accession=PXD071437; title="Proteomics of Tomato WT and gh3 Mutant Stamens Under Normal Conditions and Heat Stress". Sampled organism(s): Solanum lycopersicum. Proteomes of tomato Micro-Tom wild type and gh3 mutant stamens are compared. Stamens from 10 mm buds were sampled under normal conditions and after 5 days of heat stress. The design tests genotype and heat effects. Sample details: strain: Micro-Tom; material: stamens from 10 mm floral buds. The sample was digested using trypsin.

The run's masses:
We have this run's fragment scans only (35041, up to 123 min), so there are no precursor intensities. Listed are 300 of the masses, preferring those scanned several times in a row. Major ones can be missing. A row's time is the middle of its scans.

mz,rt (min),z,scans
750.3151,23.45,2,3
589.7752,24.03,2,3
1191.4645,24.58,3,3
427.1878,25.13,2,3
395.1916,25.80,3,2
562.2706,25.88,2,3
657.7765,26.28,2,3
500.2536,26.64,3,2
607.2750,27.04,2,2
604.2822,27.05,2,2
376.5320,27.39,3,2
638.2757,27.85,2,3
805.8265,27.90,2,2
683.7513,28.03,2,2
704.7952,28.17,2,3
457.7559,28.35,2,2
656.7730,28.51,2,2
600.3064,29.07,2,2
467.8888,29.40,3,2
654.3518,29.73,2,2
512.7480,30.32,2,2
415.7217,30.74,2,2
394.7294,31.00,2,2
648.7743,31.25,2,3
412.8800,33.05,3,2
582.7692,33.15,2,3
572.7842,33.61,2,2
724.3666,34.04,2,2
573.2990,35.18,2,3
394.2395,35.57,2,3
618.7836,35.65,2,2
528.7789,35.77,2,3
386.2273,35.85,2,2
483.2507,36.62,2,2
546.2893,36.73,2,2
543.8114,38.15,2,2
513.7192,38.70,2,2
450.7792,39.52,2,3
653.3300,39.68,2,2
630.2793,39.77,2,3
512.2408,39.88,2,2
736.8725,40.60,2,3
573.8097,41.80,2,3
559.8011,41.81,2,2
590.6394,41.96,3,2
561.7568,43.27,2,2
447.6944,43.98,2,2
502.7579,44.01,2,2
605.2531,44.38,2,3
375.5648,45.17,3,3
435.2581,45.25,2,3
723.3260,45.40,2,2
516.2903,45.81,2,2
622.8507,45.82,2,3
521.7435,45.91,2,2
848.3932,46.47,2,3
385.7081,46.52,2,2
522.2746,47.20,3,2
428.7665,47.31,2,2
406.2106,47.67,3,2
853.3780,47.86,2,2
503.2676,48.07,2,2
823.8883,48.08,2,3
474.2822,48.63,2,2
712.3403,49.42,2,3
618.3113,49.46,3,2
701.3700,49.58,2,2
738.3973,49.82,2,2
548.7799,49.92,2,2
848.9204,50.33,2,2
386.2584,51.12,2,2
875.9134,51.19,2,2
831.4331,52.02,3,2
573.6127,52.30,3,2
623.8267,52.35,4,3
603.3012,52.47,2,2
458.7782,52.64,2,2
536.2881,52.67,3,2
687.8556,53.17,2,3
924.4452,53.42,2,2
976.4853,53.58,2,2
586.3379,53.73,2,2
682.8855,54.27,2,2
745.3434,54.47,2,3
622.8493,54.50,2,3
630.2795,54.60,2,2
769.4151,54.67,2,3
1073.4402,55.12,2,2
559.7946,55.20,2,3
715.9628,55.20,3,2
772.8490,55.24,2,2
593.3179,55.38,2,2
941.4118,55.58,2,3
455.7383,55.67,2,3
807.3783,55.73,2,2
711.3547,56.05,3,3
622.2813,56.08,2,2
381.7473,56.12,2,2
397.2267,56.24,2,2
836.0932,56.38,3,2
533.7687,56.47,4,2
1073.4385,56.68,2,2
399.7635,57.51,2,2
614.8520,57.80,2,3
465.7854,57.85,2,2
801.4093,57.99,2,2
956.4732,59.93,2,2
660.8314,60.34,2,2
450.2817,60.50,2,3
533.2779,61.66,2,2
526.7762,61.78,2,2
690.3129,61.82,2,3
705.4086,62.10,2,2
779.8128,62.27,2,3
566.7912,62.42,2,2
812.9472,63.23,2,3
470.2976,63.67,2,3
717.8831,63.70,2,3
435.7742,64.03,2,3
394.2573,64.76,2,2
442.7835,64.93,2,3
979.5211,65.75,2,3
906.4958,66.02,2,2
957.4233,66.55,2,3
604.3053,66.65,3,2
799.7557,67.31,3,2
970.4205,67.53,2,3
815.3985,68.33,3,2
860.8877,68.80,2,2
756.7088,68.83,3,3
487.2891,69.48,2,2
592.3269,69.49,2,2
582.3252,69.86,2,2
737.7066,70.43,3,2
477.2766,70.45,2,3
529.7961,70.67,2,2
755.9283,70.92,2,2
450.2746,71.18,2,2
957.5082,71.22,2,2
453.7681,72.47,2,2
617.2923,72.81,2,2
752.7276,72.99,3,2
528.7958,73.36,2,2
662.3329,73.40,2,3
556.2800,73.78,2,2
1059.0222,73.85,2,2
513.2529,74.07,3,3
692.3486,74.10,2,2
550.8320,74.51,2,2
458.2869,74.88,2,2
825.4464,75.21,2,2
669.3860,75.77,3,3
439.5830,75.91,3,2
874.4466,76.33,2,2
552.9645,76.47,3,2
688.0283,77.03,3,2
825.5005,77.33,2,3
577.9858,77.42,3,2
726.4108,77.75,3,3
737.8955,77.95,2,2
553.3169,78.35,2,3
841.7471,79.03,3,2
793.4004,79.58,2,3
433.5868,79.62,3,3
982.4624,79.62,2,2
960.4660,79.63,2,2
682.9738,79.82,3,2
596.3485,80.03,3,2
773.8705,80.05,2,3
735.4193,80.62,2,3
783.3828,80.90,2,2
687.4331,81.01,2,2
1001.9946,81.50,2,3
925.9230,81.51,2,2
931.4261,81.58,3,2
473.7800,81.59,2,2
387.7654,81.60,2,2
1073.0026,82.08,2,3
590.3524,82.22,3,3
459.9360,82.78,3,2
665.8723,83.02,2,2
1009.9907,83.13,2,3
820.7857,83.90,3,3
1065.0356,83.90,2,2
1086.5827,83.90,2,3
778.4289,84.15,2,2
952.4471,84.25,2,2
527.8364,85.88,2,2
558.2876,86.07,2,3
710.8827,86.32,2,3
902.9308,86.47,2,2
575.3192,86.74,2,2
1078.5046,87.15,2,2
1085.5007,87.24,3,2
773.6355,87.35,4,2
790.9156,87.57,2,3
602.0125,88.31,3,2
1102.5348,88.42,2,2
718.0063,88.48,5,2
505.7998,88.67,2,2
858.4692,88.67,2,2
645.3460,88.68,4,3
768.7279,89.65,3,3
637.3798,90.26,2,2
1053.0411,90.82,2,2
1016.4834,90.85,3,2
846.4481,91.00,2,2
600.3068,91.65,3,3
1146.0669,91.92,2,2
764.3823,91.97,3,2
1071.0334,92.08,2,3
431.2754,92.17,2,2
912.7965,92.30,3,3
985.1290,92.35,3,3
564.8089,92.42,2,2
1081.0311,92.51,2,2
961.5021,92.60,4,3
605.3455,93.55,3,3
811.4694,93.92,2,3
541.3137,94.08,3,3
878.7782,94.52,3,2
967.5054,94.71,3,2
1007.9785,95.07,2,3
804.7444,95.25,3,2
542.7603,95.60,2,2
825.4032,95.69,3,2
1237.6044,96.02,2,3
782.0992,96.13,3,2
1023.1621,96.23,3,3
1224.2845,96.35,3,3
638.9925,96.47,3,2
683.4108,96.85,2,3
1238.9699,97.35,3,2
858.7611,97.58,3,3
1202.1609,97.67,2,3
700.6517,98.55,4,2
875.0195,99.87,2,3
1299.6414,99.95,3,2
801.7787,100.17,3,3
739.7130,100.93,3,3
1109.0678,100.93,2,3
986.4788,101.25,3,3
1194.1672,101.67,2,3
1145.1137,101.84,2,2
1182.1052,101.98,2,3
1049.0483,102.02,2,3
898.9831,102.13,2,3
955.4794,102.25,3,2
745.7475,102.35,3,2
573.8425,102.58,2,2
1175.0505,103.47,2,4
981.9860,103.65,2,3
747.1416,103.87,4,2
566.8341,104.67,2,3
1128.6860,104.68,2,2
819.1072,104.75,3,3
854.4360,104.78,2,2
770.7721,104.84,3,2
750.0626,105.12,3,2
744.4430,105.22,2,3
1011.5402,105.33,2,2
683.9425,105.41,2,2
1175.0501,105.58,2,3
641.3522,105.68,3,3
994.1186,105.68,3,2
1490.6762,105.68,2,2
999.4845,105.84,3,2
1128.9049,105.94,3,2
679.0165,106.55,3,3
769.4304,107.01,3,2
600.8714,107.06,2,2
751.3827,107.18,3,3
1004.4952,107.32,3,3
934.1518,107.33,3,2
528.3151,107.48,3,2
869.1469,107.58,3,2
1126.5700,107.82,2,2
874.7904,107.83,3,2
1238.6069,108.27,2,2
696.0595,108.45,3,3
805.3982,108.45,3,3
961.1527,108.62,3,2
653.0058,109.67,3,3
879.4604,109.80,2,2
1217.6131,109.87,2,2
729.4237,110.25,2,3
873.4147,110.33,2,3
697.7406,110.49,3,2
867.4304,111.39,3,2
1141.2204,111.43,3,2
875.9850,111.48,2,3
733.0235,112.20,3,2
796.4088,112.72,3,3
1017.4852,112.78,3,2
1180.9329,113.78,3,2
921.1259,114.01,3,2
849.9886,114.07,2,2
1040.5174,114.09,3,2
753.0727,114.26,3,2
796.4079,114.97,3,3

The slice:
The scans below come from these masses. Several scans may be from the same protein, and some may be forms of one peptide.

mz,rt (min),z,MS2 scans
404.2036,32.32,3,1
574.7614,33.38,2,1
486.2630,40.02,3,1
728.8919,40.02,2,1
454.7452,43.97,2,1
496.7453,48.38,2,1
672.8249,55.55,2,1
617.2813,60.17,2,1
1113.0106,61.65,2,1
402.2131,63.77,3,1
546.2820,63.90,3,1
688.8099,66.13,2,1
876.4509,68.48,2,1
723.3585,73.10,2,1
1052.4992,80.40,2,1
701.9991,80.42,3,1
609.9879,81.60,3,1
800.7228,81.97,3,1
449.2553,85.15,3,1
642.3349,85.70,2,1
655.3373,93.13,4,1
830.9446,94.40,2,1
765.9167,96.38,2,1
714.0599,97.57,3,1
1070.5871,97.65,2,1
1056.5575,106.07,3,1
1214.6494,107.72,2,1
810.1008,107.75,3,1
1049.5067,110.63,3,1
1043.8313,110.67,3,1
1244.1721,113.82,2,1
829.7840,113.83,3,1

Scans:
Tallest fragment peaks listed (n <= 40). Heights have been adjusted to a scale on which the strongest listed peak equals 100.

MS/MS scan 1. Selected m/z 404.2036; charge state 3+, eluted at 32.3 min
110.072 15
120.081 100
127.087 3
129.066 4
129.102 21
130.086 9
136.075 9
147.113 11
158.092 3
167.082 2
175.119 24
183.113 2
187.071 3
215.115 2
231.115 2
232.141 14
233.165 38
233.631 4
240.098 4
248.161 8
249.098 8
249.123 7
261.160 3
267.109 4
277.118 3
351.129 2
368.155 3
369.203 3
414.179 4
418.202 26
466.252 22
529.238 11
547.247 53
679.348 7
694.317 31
Possible identities:
1. KVIDEC[Carbamidomethyl]PHGR (very likely, 90%)
Ions assigned: 175.119 [y1+], 232.141 [y2+], 369.203 [y3+], 466.252 [y4+], 233.631 [y4++], 158.092 [y1-NH3+], 215.115 [y2-NH3+], 110.072 [imm H]

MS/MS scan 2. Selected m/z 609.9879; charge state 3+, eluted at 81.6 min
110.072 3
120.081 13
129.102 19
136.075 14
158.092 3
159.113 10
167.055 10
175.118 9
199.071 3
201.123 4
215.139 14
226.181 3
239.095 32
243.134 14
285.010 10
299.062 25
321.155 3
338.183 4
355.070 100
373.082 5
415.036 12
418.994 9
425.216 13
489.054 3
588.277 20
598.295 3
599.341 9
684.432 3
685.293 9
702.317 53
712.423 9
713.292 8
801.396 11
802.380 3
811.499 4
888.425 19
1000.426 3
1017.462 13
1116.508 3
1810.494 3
Possible identities:
1. IELKDIVESVNYSYR (near certain, 99%)
Ions assigned: 175.118 [y1+], 338.183 [y2+], 425.216 [y3+], 588.277 [y4+], 702.317 [y5+], 801.396 [y6+], 888.425 [y7+], 1017.462 [y8+], 243.134 [b2+], 599.341 [b5+], 712.423 [b6+], 811.499 [b7+], 158.092 [y1-NH3+], 321.155 [y2-NH3+], 685.293 [y5-NH3+], 1000.426 [y8-NH3+], 215.139 [a2+], 684.432 [a6+], 136.075 [imm Y]

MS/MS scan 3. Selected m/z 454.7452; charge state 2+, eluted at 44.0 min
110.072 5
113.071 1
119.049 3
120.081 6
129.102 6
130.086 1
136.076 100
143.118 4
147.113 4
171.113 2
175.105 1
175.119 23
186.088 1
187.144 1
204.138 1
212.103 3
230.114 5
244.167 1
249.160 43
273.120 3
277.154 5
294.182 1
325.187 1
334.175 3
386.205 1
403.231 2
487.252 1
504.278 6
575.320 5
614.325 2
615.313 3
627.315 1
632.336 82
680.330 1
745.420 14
Possible identities:
1. YLGATLDR (near certain, 99%)
Ions assigned: 175.119 [y1+], 403.231 [y3+], 504.278 [y4+], 575.320 [y5+], 632.336 [y6+], 745.420 [y7+], 277.154 [b2+], 334.175 [b3+], 273.120 [y2-NH3+], 386.205 [y3-NH3+], 487.252 [y4-NH3+], 614.325 [y6-H2O+], 615.313 [y6-NH3+], 249.160 [a2+], 143.118 [internal LG-CO], 171.113 [internal LG], 212.103 [internal GAT-H2O], 230.114 [internal GAT], 136.076 [imm Y]

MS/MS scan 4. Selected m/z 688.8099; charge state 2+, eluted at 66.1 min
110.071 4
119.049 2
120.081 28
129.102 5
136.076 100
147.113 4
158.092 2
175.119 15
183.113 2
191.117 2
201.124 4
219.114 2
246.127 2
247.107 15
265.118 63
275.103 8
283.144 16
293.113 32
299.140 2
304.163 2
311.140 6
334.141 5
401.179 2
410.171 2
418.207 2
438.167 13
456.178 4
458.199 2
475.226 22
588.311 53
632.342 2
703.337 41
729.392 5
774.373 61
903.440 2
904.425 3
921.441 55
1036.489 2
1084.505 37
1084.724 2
Possible identities:
1. EYYFADLGNER (near certain, 99%)
Ions assigned: 175.119 [y1+], 304.163 [y2+], 418.207 [y3+], 475.226 [y4+], 588.311 [y5+], 703.337 [y6+], 774.373 [y7+], 921.441 [y8+], 1084.505 [y9+], 293.113 [b2+], 456.178 [b3+], 158.092 [y1-NH3+], 401.179 [y3-NH3+], 458.199 [y4-NH3+], 903.440 [y8-H2O+], 904.425 [y8-NH3+], 275.103 [b2-H2O+], 438.167 [b3-H2O+], 265.118 [a2+], 191.117 [internal FA-CO], 219.114 [internal FA], 283.144 [internal YF-CO], 311.140 [internal YF], 334.141 [internal FAD], 120.081 [imm F], 136.076 [imm Y]

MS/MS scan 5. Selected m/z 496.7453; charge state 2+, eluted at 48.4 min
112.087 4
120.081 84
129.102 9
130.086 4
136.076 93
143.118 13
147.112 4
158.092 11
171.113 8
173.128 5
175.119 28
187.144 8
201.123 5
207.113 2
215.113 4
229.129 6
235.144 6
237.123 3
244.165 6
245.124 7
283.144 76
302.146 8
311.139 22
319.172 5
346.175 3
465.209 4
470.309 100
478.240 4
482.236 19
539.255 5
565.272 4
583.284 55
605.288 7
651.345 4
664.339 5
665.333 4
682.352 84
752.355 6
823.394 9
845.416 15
Possible identities:
1. FYVTYSGR (near certain, 99%)
Ions assigned: 175.119 [y1+], 319.172 [y3+], 482.236 [y4+], 583.284 [y5+], 682.352 [y6+], 845.416 [y7+], 311.139 [b2+], 158.092 [y1-NH3+], 215.113 [y2-NH3+], 302.146 [y3-NH3+], 465.209 [y4-NH3+], 565.272 [y5-H2O+], 664.339 [y6-H2O+], 283.144 [a2+], 173.128 [internal VT-CO], 201.123 [internal VT], 112.087 [imm R-NH3], 120.081 [imm F], 136.076 [imm Y]

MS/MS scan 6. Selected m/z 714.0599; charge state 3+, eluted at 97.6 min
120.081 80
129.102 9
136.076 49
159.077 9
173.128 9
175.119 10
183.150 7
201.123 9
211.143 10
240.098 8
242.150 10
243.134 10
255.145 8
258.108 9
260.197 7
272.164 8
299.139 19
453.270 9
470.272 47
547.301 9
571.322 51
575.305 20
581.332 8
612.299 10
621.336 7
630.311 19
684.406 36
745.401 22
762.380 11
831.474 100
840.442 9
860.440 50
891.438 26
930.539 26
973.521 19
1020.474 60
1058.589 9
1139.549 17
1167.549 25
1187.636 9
Possible identities:
1. SALQTEPIIEQVFLTPTPR (near certain, 99%)
Ions assigned: 175.119 [y1+], 470.272 [y4+], 571.322 [y5+], 684.406 [y6+], 831.474 [y7+], 930.539 [y8+], 1058.589 [y9+], 1187.636 [y10+], 159.077 [b2+], 272.164 [b3+], 630.311 [b6+], 840.442 [b8+], 255.145 [y2-NH3+], 612.299 [b6-H2O+], 183.150 [internal PI-CO], 211.143 [internal PI], 240.098 [internal EQ-H2O], 242.150 [internal LQ], 243.134 [internal IE], 258.108 [internal EQ], 453.270 [internal EPII], 581.332 [internal PIIEQ], 120.081 [imm F]

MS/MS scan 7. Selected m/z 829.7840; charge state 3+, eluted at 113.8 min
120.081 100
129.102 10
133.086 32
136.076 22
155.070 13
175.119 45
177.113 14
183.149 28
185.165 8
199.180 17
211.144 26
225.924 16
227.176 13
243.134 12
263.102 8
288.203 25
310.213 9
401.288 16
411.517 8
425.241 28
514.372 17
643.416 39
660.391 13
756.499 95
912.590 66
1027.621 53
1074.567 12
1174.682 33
Possible identities:
1. LLPIVDASSSDSGAFDGVLELLLR (very likely, 90%)
Ions assigned: 175.119 [y1+], 288.203 [y2+], 401.288 [y3+], 514.372 [y4+], 643.416 [y5+], 756.499 [y6+], 912.590 [y8+], 1027.621 [y9+], 1174.682 [y10+], 227.176 [b2+], 199.180 [a2+], 183.149 [internal LP-CO], 211.144 [internal LP], 243.134 [internal LE], 263.102 [internal FD], 310.213 [internal PIV], 425.241 [internal PIVD], 120.081 [imm F]

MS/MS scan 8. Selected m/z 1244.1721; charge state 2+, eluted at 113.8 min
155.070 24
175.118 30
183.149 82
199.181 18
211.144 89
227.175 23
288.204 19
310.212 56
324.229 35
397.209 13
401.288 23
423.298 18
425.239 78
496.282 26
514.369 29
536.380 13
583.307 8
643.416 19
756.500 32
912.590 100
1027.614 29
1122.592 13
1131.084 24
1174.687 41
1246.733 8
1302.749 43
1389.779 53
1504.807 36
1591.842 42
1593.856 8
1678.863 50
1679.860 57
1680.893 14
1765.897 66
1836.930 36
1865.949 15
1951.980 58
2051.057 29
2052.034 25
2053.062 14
Same neutral mass as scan 7, at another charge and at about the same time. Shared peaks include that scan's y2+, y3+, y4+, y5+, y6+, y8+, y9+ and y10+.
Possible identities:
1. LLPIVDASSSDSGAFDGVLELLLR (near certain, 99%)
Ions assigned: 175.118 [y1+], 288.204 [y2+], 401.288 [y3+], 514.369 [y4+], 643.416 [y5+], 756.500 [y6+], 912.590 [y8+], 1027.614 [y9+], 1174.687 [y10+], 1302.749 [y12+], 1389.779 [y13+], 1504.807 [y14+], 1591.842 [y15+], 1678.863 [y16+], 1765.897 [y17+], 1836.930 [y18+], 1951.980 [y19+], 2051.057 [y20+], 1131.084 [y22++], 227.175 [b2+], 324.229 [b3+], 536.380 [b5+], 199.181 [a2+], 183.149 [internal LP-CO], 211.144 [internal LP], 310.212 [internal PIV], 423.298 [internal LPIV], 425.239 [internal PIVD], 583.307 [internal PIVDAS], 1679.860 [y16+ 13C]

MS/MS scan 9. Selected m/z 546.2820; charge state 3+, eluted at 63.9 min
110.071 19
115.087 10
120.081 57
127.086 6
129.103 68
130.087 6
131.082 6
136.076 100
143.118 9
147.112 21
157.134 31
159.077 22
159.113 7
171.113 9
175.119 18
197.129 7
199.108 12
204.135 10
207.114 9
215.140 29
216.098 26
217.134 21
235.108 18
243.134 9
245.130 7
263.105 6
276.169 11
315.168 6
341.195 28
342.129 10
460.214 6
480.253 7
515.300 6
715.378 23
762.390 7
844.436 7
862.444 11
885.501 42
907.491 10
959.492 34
Possible identities:
1. TGGLSVYPFTSSVHGK (near certain, 99%)
Ions assigned: 147.112 [y1+], 204.135 [y2+], 341.195 [y3+], 715.378 [y7+], 862.444 [y8+], 959.492 [y9+], 480.253 [y9++], 159.077 [b2+], 216.098 [b3+], 129.103 [y1-H2O+], 130.087 [y1-NH3+], 844.436 [y8-H2O+], 131.082 [a2+], 143.118 [internal GL-CO], 171.113 [internal GL], 217.134 [internal PF-CO], 245.130 [internal PF], 315.168 [internal GGLS], 110.071 [imm H], 120.081 [imm F], 136.076 [imm Y]

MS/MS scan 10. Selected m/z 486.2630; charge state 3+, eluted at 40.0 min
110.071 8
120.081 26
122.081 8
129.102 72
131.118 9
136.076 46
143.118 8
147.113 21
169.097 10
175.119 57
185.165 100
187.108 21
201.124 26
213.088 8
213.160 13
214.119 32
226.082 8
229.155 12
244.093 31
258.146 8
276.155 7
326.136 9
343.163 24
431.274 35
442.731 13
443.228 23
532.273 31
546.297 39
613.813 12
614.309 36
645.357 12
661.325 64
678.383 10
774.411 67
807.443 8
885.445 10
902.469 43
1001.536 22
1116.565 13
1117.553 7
Possible identities:
1. VLQDVQLDDQKR (near certain, 99%)
Ions assigned: 175.119 [y1+], 431.274 [y3+], 546.297 [y4+], 661.325 [y5+], 774.411 [y6+], 902.469 [y7+], 1001.536 [y8+], 1116.565 [y9+], 213.160 [b2+], 885.445 [y7-NH3+], 442.731 [y7-H2O++], 443.228 [y7-NH3++], 613.813 [y10-H2O++], 185.165 [a2+], 244.093 [internal QD], 343.163 [internal QDV]

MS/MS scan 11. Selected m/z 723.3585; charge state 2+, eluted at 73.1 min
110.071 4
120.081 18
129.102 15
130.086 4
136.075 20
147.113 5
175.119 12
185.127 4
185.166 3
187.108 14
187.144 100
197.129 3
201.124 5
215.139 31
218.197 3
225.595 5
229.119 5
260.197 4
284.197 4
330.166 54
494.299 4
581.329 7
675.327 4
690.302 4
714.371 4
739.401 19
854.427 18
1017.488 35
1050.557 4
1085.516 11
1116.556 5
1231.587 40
Possible identities:
1. TLDVYDGTSSFLK (near certain, 99%)
Ions assigned: 147.113 [y1+], 260.197 [y2+], 494.299 [y4+], 581.329 [y5+], 739.401 [y7+], 854.427 [y8+], 1017.488 [y9+], 1116.556 [y10+], 1231.587 [y11+], 215.139 [b2+], 330.166 [b3+], 129.102 [y1-H2O+], 130.086 [y1-NH3+], 197.129 [b2-H2O+], 187.144 [a2+], 201.124 [internal LD-CO], 229.119 [internal LD], 120.081 [imm F], 136.075 [imm Y]

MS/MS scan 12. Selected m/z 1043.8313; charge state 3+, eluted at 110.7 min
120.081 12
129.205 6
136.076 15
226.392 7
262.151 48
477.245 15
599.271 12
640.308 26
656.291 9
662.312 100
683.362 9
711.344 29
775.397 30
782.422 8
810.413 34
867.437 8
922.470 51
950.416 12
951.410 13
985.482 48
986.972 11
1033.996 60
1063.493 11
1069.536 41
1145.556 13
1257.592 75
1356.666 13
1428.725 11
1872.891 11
Possible identities:
1. EVTSEAGFEIPPPGQYAVGMFFLPTSDSR (very likely, 90%)
Ions assigned: 262.151 [y2+], 662.312 [y6+], 775.397 [y7+], 922.470 [y8+], 1069.536 [y9+], 1356.666 [y12+], 985.482 [y18++], 1033.996 [y19++], 950.416 [b9+], 1063.493 [b10+], 1257.592 [b12+], 1872.891 [b18+], 599.271 [b6-H2O+], 656.291 [b7-H2O+], 477.245 [internal PPPGQ], 640.308 [internal PPPGQY], 120.081 [imm F], 136.076 [imm Y]

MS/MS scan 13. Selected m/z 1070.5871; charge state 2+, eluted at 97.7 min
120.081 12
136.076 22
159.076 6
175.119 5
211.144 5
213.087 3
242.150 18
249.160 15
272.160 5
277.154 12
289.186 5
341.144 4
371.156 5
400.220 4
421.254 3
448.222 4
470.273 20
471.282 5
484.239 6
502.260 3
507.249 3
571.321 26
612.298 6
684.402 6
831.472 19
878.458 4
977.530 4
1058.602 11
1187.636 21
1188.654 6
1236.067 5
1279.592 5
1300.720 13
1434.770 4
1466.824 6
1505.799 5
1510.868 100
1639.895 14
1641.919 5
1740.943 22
The same neutral mass as scan 6, in a different charge state and at about the same time. Shared peaks include scan 6's b3+, y1+, y4+, y5+, y6+, y7+, y9+ and y10+.
Possible identities:
1. SALQTEPIIEQVFLTPTPR (near certain, 99%)
Ions assigned: 175.119 [y1+], 470.273 [y4+], 571.321 [y5+], 684.402 [y6+], 831.472 [y7+], 1058.602 [y9+], 1187.636 [y10+], 1300.720 [y11+], 1510.868 [y13+], 1639.895 [y14+], 1740.943 [y15+], 159.076 [b2+], 272.160 [b3+], 400.220 [b4+], 484.239 [b5-NH3+], 612.298 [b6-H2O+], 211.144 [internal PI], 242.150 [internal LQ], 120.081 [imm F]

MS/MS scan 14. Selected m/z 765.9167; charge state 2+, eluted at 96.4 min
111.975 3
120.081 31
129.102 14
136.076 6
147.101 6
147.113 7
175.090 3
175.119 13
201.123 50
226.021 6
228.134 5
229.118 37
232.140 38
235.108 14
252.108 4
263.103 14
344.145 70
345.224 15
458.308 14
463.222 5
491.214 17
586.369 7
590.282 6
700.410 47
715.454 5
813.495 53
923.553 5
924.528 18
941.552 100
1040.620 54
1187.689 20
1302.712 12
Possible identities:
1. DLDFVQLNQLIGR (near certain, 99%)
Ions assigned: 175.119 [y1+], 232.140 [y2+], 345.224 [y3+], 458.308 [y4+], 586.369 [y5+], 700.410 [y6+], 813.495 [y7+], 941.552 [y8+], 1040.620 [y9+], 1187.689 [y10+], 1302.712 [y11+], 229.118 [b2+], 344.145 [b3+], 491.214 [b4+], 590.282 [b5+], 924.528 [y8-NH3+], 201.123 [a2+], 463.222 [a4+], 228.134 [internal VQ], 235.108 [internal DF-CO], 263.103 [internal DF], 120.081 [imm F]

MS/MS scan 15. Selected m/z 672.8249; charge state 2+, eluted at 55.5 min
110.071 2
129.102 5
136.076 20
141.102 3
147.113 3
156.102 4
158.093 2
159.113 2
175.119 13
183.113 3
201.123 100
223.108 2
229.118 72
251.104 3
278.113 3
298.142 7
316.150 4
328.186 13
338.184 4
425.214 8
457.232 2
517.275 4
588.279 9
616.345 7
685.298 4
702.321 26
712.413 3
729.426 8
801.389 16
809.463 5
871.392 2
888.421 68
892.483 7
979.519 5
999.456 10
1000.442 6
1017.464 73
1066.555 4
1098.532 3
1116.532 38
Relative to scan 2, this peptide measures about 483.31 Da lighter. The peaks in common include that scan's y1+, y2+, y3+, y4+, y5+, y6+, y7+ and y8+. Shifted by that mass: that scan's b6+ to 229.118 (b2+ here), b7+ to 328.186 (b3+ here).
Possible identities:
1. DIVESVNYSYR (near certain, 99%)
Ions assigned: 175.119 [y1+], 338.184 [y2+], 425.214 [y3+], 588.279 [y4+], 702.321 [y5+], 801.389 [y6+], 888.421 [y7+], 1017.464 [y8+], 1116.532 [y9+], 229.118 [b2+], 328.186 [b3+], 457.232 [b4+], 158.093 [y1-NH3+], 685.298 [y5-NH3+], 871.392 [y7-NH3+], 999.456 [y8-H2O+], 1000.442 [y8-NH3+], 201.123 [a2+], 223.108 [internal YS-CO], 251.104 [internal YS], 278.113 [internal NY], 298.142 [internal VES-H2O], 316.150 [internal VES], 136.076 [imm Y]

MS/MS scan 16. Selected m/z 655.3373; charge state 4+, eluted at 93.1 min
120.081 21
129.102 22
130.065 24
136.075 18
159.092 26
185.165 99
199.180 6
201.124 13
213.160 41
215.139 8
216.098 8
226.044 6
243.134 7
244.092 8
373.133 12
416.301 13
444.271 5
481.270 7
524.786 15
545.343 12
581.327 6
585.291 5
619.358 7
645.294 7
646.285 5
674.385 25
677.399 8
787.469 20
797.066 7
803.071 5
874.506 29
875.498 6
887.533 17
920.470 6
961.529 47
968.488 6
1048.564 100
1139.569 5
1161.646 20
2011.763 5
Possible identities:
1. VLEDQVEKDWSQISSSLEEIRK (very likely, 90%)
Ions assigned: 416.301 [y3+], 545.343 [y4+], 674.385 [y5+], 787.469 [y6+], 874.506 [y7+], 961.529 [y8+], 481.270 [y8++], 1048.564 [y9+], 524.786 [y9++], 1161.646 [y10+], 581.327 [y10++], 213.160 [b2+], 585.291 [b5+], 129.102 [y1-H2O+], 185.165 [a2+], 201.124 [internal IS], 215.139 [internal LE-CO], 216.098 [internal SQ], 243.134 [internal LE], 244.092 [internal DQ], 159.092 [imm W]

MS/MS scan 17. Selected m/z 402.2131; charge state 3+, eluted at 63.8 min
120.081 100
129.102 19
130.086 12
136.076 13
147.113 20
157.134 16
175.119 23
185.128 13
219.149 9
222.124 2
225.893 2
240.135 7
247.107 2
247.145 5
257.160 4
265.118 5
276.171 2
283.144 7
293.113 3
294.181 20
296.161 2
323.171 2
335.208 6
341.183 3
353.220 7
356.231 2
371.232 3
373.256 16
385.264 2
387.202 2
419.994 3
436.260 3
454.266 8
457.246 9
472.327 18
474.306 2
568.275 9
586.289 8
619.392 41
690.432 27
Possible identities:
1. EKLTFEYFK (near certain, 99%)
Ions assigned: 147.113 [y1+], 294.181 [y2+], 457.246 [y3+], 586.289 [y4+], 371.232 [b3+], 129.102 [y1-H2O+], 130.086 [y1-NH3+], 276.171 [y2-H2O+], 568.275 [y4-H2O+], 240.135 [b2-H2O+], 353.220 [b3-H2O+], 454.266 [b4-H2O+], 265.118 [internal EY-CO], 293.113 [internal EY], 120.081 [imm F], 136.076 [imm Y]

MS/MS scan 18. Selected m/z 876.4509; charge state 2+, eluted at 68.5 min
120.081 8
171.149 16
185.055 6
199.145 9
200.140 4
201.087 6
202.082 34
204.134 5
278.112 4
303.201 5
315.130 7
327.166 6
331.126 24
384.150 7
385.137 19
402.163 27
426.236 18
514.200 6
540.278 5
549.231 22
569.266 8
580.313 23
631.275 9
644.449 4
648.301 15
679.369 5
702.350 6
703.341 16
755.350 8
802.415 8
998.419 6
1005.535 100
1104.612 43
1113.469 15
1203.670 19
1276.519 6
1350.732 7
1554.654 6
Possible identities:
1. SNEAFVVPTQVNYVGK (near certain, 99%)
Ions assigned: 204.134 [y2+], 303.201 [y3+], 580.313 [y5+], 679.369 [y6+], 1005.535 [y9+], 1104.612 [y10+], 1203.670 [y11+], 1350.732 [y12+], 202.082 [b2+], 331.126 [b3+], 402.163 [b4+], 549.231 [b5+], 648.301 [b6+], 185.055 [b2-NH3+], 384.150 [b4-H2O+], 385.137 [b4-NH3+], 631.275 [b6-NH3+], 171.149 [internal VV-CO], 199.145 [internal VV], 201.087 [internal EA], 278.112 [internal NY], 315.130 [internal NEA], 327.166 [internal PTQ], 426.236 [internal VPTQ], 540.278 [internal PTQVN], 703.341 [internal PTQVNY], 120.081 [imm F]

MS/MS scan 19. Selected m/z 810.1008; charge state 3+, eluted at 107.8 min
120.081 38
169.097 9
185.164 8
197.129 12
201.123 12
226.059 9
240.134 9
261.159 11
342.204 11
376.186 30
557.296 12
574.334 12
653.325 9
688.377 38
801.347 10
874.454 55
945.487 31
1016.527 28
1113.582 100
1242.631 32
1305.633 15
Possible identities:
1. FLDLLPSTSLVEPAAWNAQLSR (very likely, 90%)
Ions assigned: 574.334 [y5+], 688.377 [y6+], 874.454 [y7+], 945.487 [y8+], 1016.527 [y9+], 1113.582 [y10+], 557.296 [y10++], 1242.631 [y11+], 261.159 [b2+], 376.186 [b3+], 169.097 [internal PA], 201.123 [internal SL], 240.134 [internal PAA], 342.204 [internal LDL], 120.081 [imm F]

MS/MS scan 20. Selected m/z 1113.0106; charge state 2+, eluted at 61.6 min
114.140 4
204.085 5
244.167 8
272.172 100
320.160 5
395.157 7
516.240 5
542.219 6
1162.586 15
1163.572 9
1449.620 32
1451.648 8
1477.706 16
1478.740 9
Possible identities:
1. TSQQALFPDNTYGVDSGGDPR (toss-up, 60%)
2. anything else (toss-up, 40%)
Ions assigned: 272.172 [y2+], 1449.620 [y14+], 516.240 [b5+], 320.160 [internal YGV]

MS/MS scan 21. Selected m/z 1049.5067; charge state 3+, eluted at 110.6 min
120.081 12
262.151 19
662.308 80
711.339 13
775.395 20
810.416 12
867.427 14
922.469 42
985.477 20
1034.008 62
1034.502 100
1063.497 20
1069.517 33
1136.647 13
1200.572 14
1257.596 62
Possible identities:
1. EVTSEAGFEIP[Oxidation]PPGQYAVGMFFLPTSDSR via the M+1 peak (toss-up, 50%)
2. EVTSEAGFEIPPP[Oxidation]GQYAVGMFFLPTSDSR via the M+1 peak (long shot, 35%)
3. anything else (long shot, 15%)
These differ only in where the modification sits.
Ions assigned (first sequence): 262.151 [y2+], 662.308 [y6+], 775.395 [y7+], 922.469 [y8+], 1200.572 [y10+], 1257.596 [y11+], 985.477 [y18++], 1063.497 [b10+], 120.081 [imm F]

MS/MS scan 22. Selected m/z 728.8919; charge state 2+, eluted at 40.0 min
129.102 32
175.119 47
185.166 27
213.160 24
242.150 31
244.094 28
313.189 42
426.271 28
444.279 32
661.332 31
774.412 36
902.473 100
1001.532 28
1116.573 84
The same neutral mass as scan 10, at another charge and at about the same time. Recurring here: that scan's b2+, y1+, y5+, y6+, y7+, y8+ and y9+.
Possible identities:
1. VLQDVQLDDQKR (near certain, 99%)
Ions assigned: 175.119 [y1+], 661.332 [y5+], 774.412 [y6+], 902.473 [y7+], 1001.532 [y8+], 1116.573 [y9+], 213.160 [b2+], 185.166 [a2+], 242.150 [internal LQ], 244.094 [internal QD]

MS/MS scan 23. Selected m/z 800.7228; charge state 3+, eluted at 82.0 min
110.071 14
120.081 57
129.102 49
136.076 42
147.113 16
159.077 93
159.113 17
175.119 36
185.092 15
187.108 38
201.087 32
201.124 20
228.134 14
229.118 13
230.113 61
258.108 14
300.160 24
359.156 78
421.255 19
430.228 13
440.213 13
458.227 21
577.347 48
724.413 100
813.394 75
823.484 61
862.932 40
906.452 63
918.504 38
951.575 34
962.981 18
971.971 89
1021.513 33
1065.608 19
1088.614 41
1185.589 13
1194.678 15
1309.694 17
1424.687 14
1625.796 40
Possible identities:
1. TGAEVMSVSNDDENKVFGVVFR (near certain, 99%)
Ions assigned: 175.119 [y1+], 421.255 [y3+], 577.347 [y5+], 724.413 [y6+], 823.484 [y7+], 951.575 [y8+], 1065.608 [y9+], 1194.678 [y10+], 1309.694 [y11+], 1625.796 [y14+], 813.394 [y14++], 862.932 [y15++], 906.452 [y16++], 971.971 [y17++], 1021.513 [y18++], 159.077 [b2+], 230.113 [b3+], 359.156 [b4+], 458.227 [b5+], 440.213 [b5-H2O+], 430.228 [a5+], 159.113 [internal SV-CO], 187.108 [internal SV], 201.087 [internal AE], 201.124 [internal EV-CO], 229.118 [internal EV], 258.108 [internal GAE], 120.081 [imm F]

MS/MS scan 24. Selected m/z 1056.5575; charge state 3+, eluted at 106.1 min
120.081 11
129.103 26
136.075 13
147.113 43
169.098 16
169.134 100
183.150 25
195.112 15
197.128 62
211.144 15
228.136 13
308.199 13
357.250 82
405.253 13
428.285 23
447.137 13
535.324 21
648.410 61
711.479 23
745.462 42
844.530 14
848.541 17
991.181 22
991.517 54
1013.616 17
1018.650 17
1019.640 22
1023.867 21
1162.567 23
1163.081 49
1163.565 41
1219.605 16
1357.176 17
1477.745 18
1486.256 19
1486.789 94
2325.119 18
Possible identities:
1. VPPPIAGVLPAVSDEDSMENMGLHGLLAPLK (very likely, 90%)
Ions assigned: 147.113 [y1+], 357.250 [y3+], 428.285 [y4+], 711.479 [y7+], 848.541 [y8+], 1018.650 [y10+], 1162.567 [y22++], 1486.256 [y29++], 991.181 [y29+++], 197.128 [b2+], 844.530 [b9+], 129.103 [y1-H2O+], 1477.745 [y29-NH3++], 169.134 [a2+], 228.136 [internal AGV], 308.199 [internal PPI], 405.253 [internal PPPI], 447.137 [internal SDED], 535.324 [internal PPIAGV], 991.517 [y29+++ 13C]

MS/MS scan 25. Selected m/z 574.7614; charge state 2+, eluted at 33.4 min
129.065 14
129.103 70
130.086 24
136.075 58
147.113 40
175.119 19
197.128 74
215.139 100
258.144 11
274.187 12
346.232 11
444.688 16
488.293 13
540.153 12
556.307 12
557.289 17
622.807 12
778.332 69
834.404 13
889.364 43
Possible identities: no reliable match

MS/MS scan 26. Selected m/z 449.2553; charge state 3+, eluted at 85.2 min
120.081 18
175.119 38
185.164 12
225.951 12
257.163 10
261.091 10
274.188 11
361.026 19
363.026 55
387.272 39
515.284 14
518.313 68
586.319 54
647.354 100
Possible identities:
1. KTVADAIEMLVR (near certain, 99%)
Ions assigned: 175.119 [y1+], 274.188 [y2+], 387.272 [y3+], 518.313 [y4+], 647.354 [y5+], 515.284 [b5+], 586.319 [b6+], 257.163 [y2-NH3+], 261.091 [internal EM]

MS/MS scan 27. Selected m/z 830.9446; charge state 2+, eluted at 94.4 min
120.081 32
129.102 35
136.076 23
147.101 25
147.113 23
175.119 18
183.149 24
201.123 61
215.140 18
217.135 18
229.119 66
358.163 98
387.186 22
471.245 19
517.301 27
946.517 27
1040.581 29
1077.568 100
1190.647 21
Possible identities:
1. VEELIMSTLQGLAEK (near certain, 99%)
Ions assigned: 147.113 [y1+], 517.301 [y5+], 946.517 [y9+], 1077.568 [y10+], 1190.647 [y11+], 229.119 [b2+], 358.163 [b3+], 471.245 [b4+], 129.102 [y1-H2O+], 201.123 [a2+], 215.140 [internal TL]

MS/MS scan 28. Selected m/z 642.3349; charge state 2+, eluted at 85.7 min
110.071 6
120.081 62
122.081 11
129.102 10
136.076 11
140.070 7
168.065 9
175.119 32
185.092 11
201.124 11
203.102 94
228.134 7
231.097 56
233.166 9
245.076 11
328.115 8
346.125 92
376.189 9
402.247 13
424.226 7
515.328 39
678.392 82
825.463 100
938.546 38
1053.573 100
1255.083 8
Possible identities:
1. TEDLFYLINR (near certain, 99%)
Ions assigned: 175.119 [y1+], 402.247 [y3+], 515.328 [y4+], 678.392 [y5+], 825.463 [y6+], 938.546 [y7+], 1053.573 [y8+], 231.097 [b2+], 346.125 [b3+], 328.115 [b3-H2O+], 203.102 [a2+], 228.134 [internal IN], 245.076 [internal ED], 376.189 [internal DLF], 424.226 [internal LFY], 120.081 [imm F], 136.076 [imm Y]

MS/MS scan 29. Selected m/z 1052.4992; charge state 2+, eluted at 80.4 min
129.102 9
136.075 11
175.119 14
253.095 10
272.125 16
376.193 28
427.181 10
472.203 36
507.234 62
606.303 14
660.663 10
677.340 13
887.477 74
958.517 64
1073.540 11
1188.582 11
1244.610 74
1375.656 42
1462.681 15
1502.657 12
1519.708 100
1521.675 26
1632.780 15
Possible identities:
1. DGVEALGSMGNDAPLAVMSNR (very likely, 90%)
Ions assigned: 175.119 [y1+], 376.193 [y3+], 507.234 [y4+], 606.303 [y5+], 677.340 [y6+], 887.477 [y8+], 958.517 [y9+], 1073.540 [y10+], 1244.610 [y12+], 1375.656 [y13+], 1462.681 [y14+], 1519.708 [y15+], 1632.780 [y16+], 272.125 [b3+], 472.203 [b5+], 1502.657 [y15-NH3+]

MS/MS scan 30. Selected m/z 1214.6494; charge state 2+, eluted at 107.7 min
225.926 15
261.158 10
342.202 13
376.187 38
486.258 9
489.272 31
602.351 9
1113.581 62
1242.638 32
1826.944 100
Same neutral mass as scan 19, in a different charge state and at about the same time. The peaks in common include scan 19's b2+, b3+, y10+ and y11+.
Possible identities:
1. FLDLLPSTSLVEPAAWNAQLSR (very likely, 90%)
Ions assigned: 1113.581 [y10+], 1242.638 [y11+], 1826.944 [y17+], 261.158 [b2+], 376.187 [b3+], 489.272 [b4+], 602.351 [b5+], 342.202 [internal LDL], 486.258 [internal PSTSL]

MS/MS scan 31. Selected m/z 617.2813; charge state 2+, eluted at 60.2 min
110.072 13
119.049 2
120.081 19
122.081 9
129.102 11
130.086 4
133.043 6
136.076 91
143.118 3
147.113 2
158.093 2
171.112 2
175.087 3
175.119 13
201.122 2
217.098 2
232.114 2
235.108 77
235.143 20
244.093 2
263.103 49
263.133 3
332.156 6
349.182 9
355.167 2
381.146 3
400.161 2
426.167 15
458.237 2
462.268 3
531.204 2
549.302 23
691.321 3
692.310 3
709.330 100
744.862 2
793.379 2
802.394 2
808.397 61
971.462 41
Possible identities:
1. DFYVC[Carbamidomethyl]SLSSR (near certain, 99%)
Ions assigned: 175.119 [y1+], 349.182 [y3+], 462.268 [y4+], 549.302 [y5+], 709.330 [y6+], 355.167 [y6++], 808.397 [y7+], 971.462 [y8+], 263.103 [b2+], 426.167 [b3+], 158.093 [y1-NH3+], 332.156 [y3-NH3+], 691.321 [y6-H2O+], 692.310 [y6-NH3+], 235.108 [a2+], 201.122 [internal SL], 120.081 [imm F], 133.043 [imm C(cam)], 136.076 [imm Y]

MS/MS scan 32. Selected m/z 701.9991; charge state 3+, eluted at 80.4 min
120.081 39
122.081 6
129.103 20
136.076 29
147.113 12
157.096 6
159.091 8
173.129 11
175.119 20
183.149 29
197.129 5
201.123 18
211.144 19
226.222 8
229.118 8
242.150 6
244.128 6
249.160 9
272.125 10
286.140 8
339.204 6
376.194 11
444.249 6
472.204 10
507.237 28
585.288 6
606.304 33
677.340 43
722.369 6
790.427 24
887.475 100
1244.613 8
Same neutral mass as scan 29, in a different charge state and at about the same time. The peaks in common include that scan's b5+, y1+, y3+, y4+, y5+, y6+, y8+ and y12+.
Possible identities:
1. DGVEALGSMGNDAPLAVMSNR (near certain, 99%)
Ions assigned: 175.119 [y1+], 376.194 [y3+], 507.237 [y4+], 606.304 [y5+], 677.340 [y6+], 790.427 [y7+], 887.475 [y8+], 444.249 [y8++], 1244.613 [y12+], 272.125 [b3+], 472.204 [b5+], 585.288 [b6+], 244.128 [a3+], 129.103 [internal GV-CO], 157.096 [internal GV], 183.149 [internal PL-CO], 201.123 [internal VE-CO], 211.144 [internal PL], 229.118 [internal VE], 242.150 [internal ALG], 286.140 [internal GVE]

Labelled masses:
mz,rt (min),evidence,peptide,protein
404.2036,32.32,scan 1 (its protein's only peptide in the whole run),KVIDEC[Carbamidomethyl]PHGR,Short-chain type dehydrogenase/reductase (A0A3Q7IF98) (rests on one peptide)
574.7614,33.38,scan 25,unassigned,-
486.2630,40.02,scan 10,VLQDVQLDDQKR,Peptidase M16C associated domain-containing protein (A0A3Q7ESN3)
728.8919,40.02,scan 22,VLQDVQLDDQKR,Peptidase M16C associated domain-containing protein (A0A3Q7ESN3)
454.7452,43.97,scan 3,YLGATLDR,glutamate synthase (NADH) (A0A3Q7FKX4)
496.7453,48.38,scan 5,FYVTYSGR,glutamate synthase (NADH) (A0A3Q7FKX4)
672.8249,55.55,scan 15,DIVESVNYSYR,glutamate synthase (NADH) (A0A3Q7FKX4)
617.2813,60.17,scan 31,DFYVC[Carbamidomethyl]SLSSR,glutamate synthase (NADH) (A0A3Q7FKX4)
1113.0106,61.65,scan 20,TSQQALFPDNTYGVDSGGDPR (uncertain),"Peptidase M16C associated domain-containing protein (A0A3Q7ESN3), if the peptide is right"
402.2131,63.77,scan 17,EKLTFEYFK,glutamate synthase (NADH) (A0A3Q7FKX4)
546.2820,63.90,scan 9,TGGLSVYPFTSSVHGK,Peptidase M16C associated domain-containing protein (A0A3Q7ESN3)
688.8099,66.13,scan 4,EYYFADLGNER,glutamate synthase (NADH) (A0A3Q7FKX4)
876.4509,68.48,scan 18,SNEAFVVPTQVNYVGK,Peptidase M16C associated domain-containing protein (A0A3Q7ESN3)
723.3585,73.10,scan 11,TLDVYDGTSSFLK,Peptidase M16C associated domain-containing protein (A0A3Q7ESN3)
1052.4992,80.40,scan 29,DGVEALGSMGNDAPLAVMSNR,glutamate synthase (NADH) (A0A3Q7FKX4)
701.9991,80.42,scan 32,DGVEALGSMGNDAPLAVMSNR,glutamate synthase (NADH) (A0A3Q7FKX4)
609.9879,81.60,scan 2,IELKDIVESVNYSYR,glutamate synthase (NADH) (A0A3Q7FKX4)
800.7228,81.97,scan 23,TGAEVMSVSNDDENKVFGVVFR,Peptidase M16C associated domain-containing protein (A0A3Q7ESN3)
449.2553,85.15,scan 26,KTVADAIEMLVR,glutamate synthase (NADH) (A0A3Q7FKX4)
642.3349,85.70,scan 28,TEDLFYLINR,Peptidase M16C associated domain-containing protein (A0A3Q7ESN3)
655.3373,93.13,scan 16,VLEDQVEKDWSQISSSLEEIRK,Peptidase M16C associated domain-containing protein (A0A3Q7ESN3)
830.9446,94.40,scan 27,VEELIMSTLQGLAEK,Peptidase M16C associated domain-containing protein (A0A3Q7ESN3)
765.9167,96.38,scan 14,DLDFVQLNQLIGR,Peptidase M16C associated domain-containing protein (A0A3Q7ESN3)
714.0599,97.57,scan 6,SALQTEPIIEQVFLTPTPR,glutamate synthase (NADH) (A0A3Q7FKX4)
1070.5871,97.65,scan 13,SALQTEPIIEQVFLTPTPR,glutamate synthase (NADH) (A0A3Q7FKX4)
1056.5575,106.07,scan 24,VPPPIAGVLPAVSDEDSMENMGLHGLLAPLK,glutamate synthase (NADH) (A0A3Q7FKX4)
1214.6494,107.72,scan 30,FLDLLPSTSLVEPAAWNAQLSR,Peptidase M16C associated domain-containing protein (A0A3Q7ESN3)
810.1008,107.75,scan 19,FLDLLPSTSLVEPAAWNAQLSR,Peptidase M16C associated domain-containing protein (A0A3Q7ESN3)
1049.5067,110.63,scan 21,EVTSEAGFEIP[Oxidation]PPGQYAVGMFFLPTSDSR via the M+1 peak (site uncertain),glutamate synthase (NADH) (A0A3Q7FKX4)
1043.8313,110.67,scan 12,EVTSEAGFEIPPPGQYAVGMFFLPTSDSR,glutamate synthase (NADH) (A0A3Q7FKX4)
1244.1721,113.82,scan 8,LLPIVDASSSDSGAFDGVLELLLR,glutamate synthase (NADH) (A0A3Q7FKX4)
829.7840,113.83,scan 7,LLPIVDASSSDSGAFDGVLELLLR,glutamate synthase (NADH) (A0A3Q7FKX4)

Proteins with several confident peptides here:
- Scans 2, 3, 4, 5, 6, 7, 8, 12, 13, 15, 17, 21, 24, 26, 29, 31 and 32: 13 peptides of glutamate synthase (NADH) (LOC101254281, A0A3Q7FKX4). These scans cover residues 133-144, 174-202, 237-255, 288-297, 312-322, 389-412, 466-473, 481-488, 551-596 and 615-644 of its 2210 residues.
- Scans 9, 10, 11, 14, 16, 18, 19, 22, 23, 27, 28 and 30: 10 peptides of Peptidase M16C associated domain-containing protein (A0A3Q7ESN3). These scans cover residues 122-143, 453-467, 685-697, 699-714, 732-753, 806-827, 856-893 and 957-969 of its 1072 residues. Scan 20 may belong here too.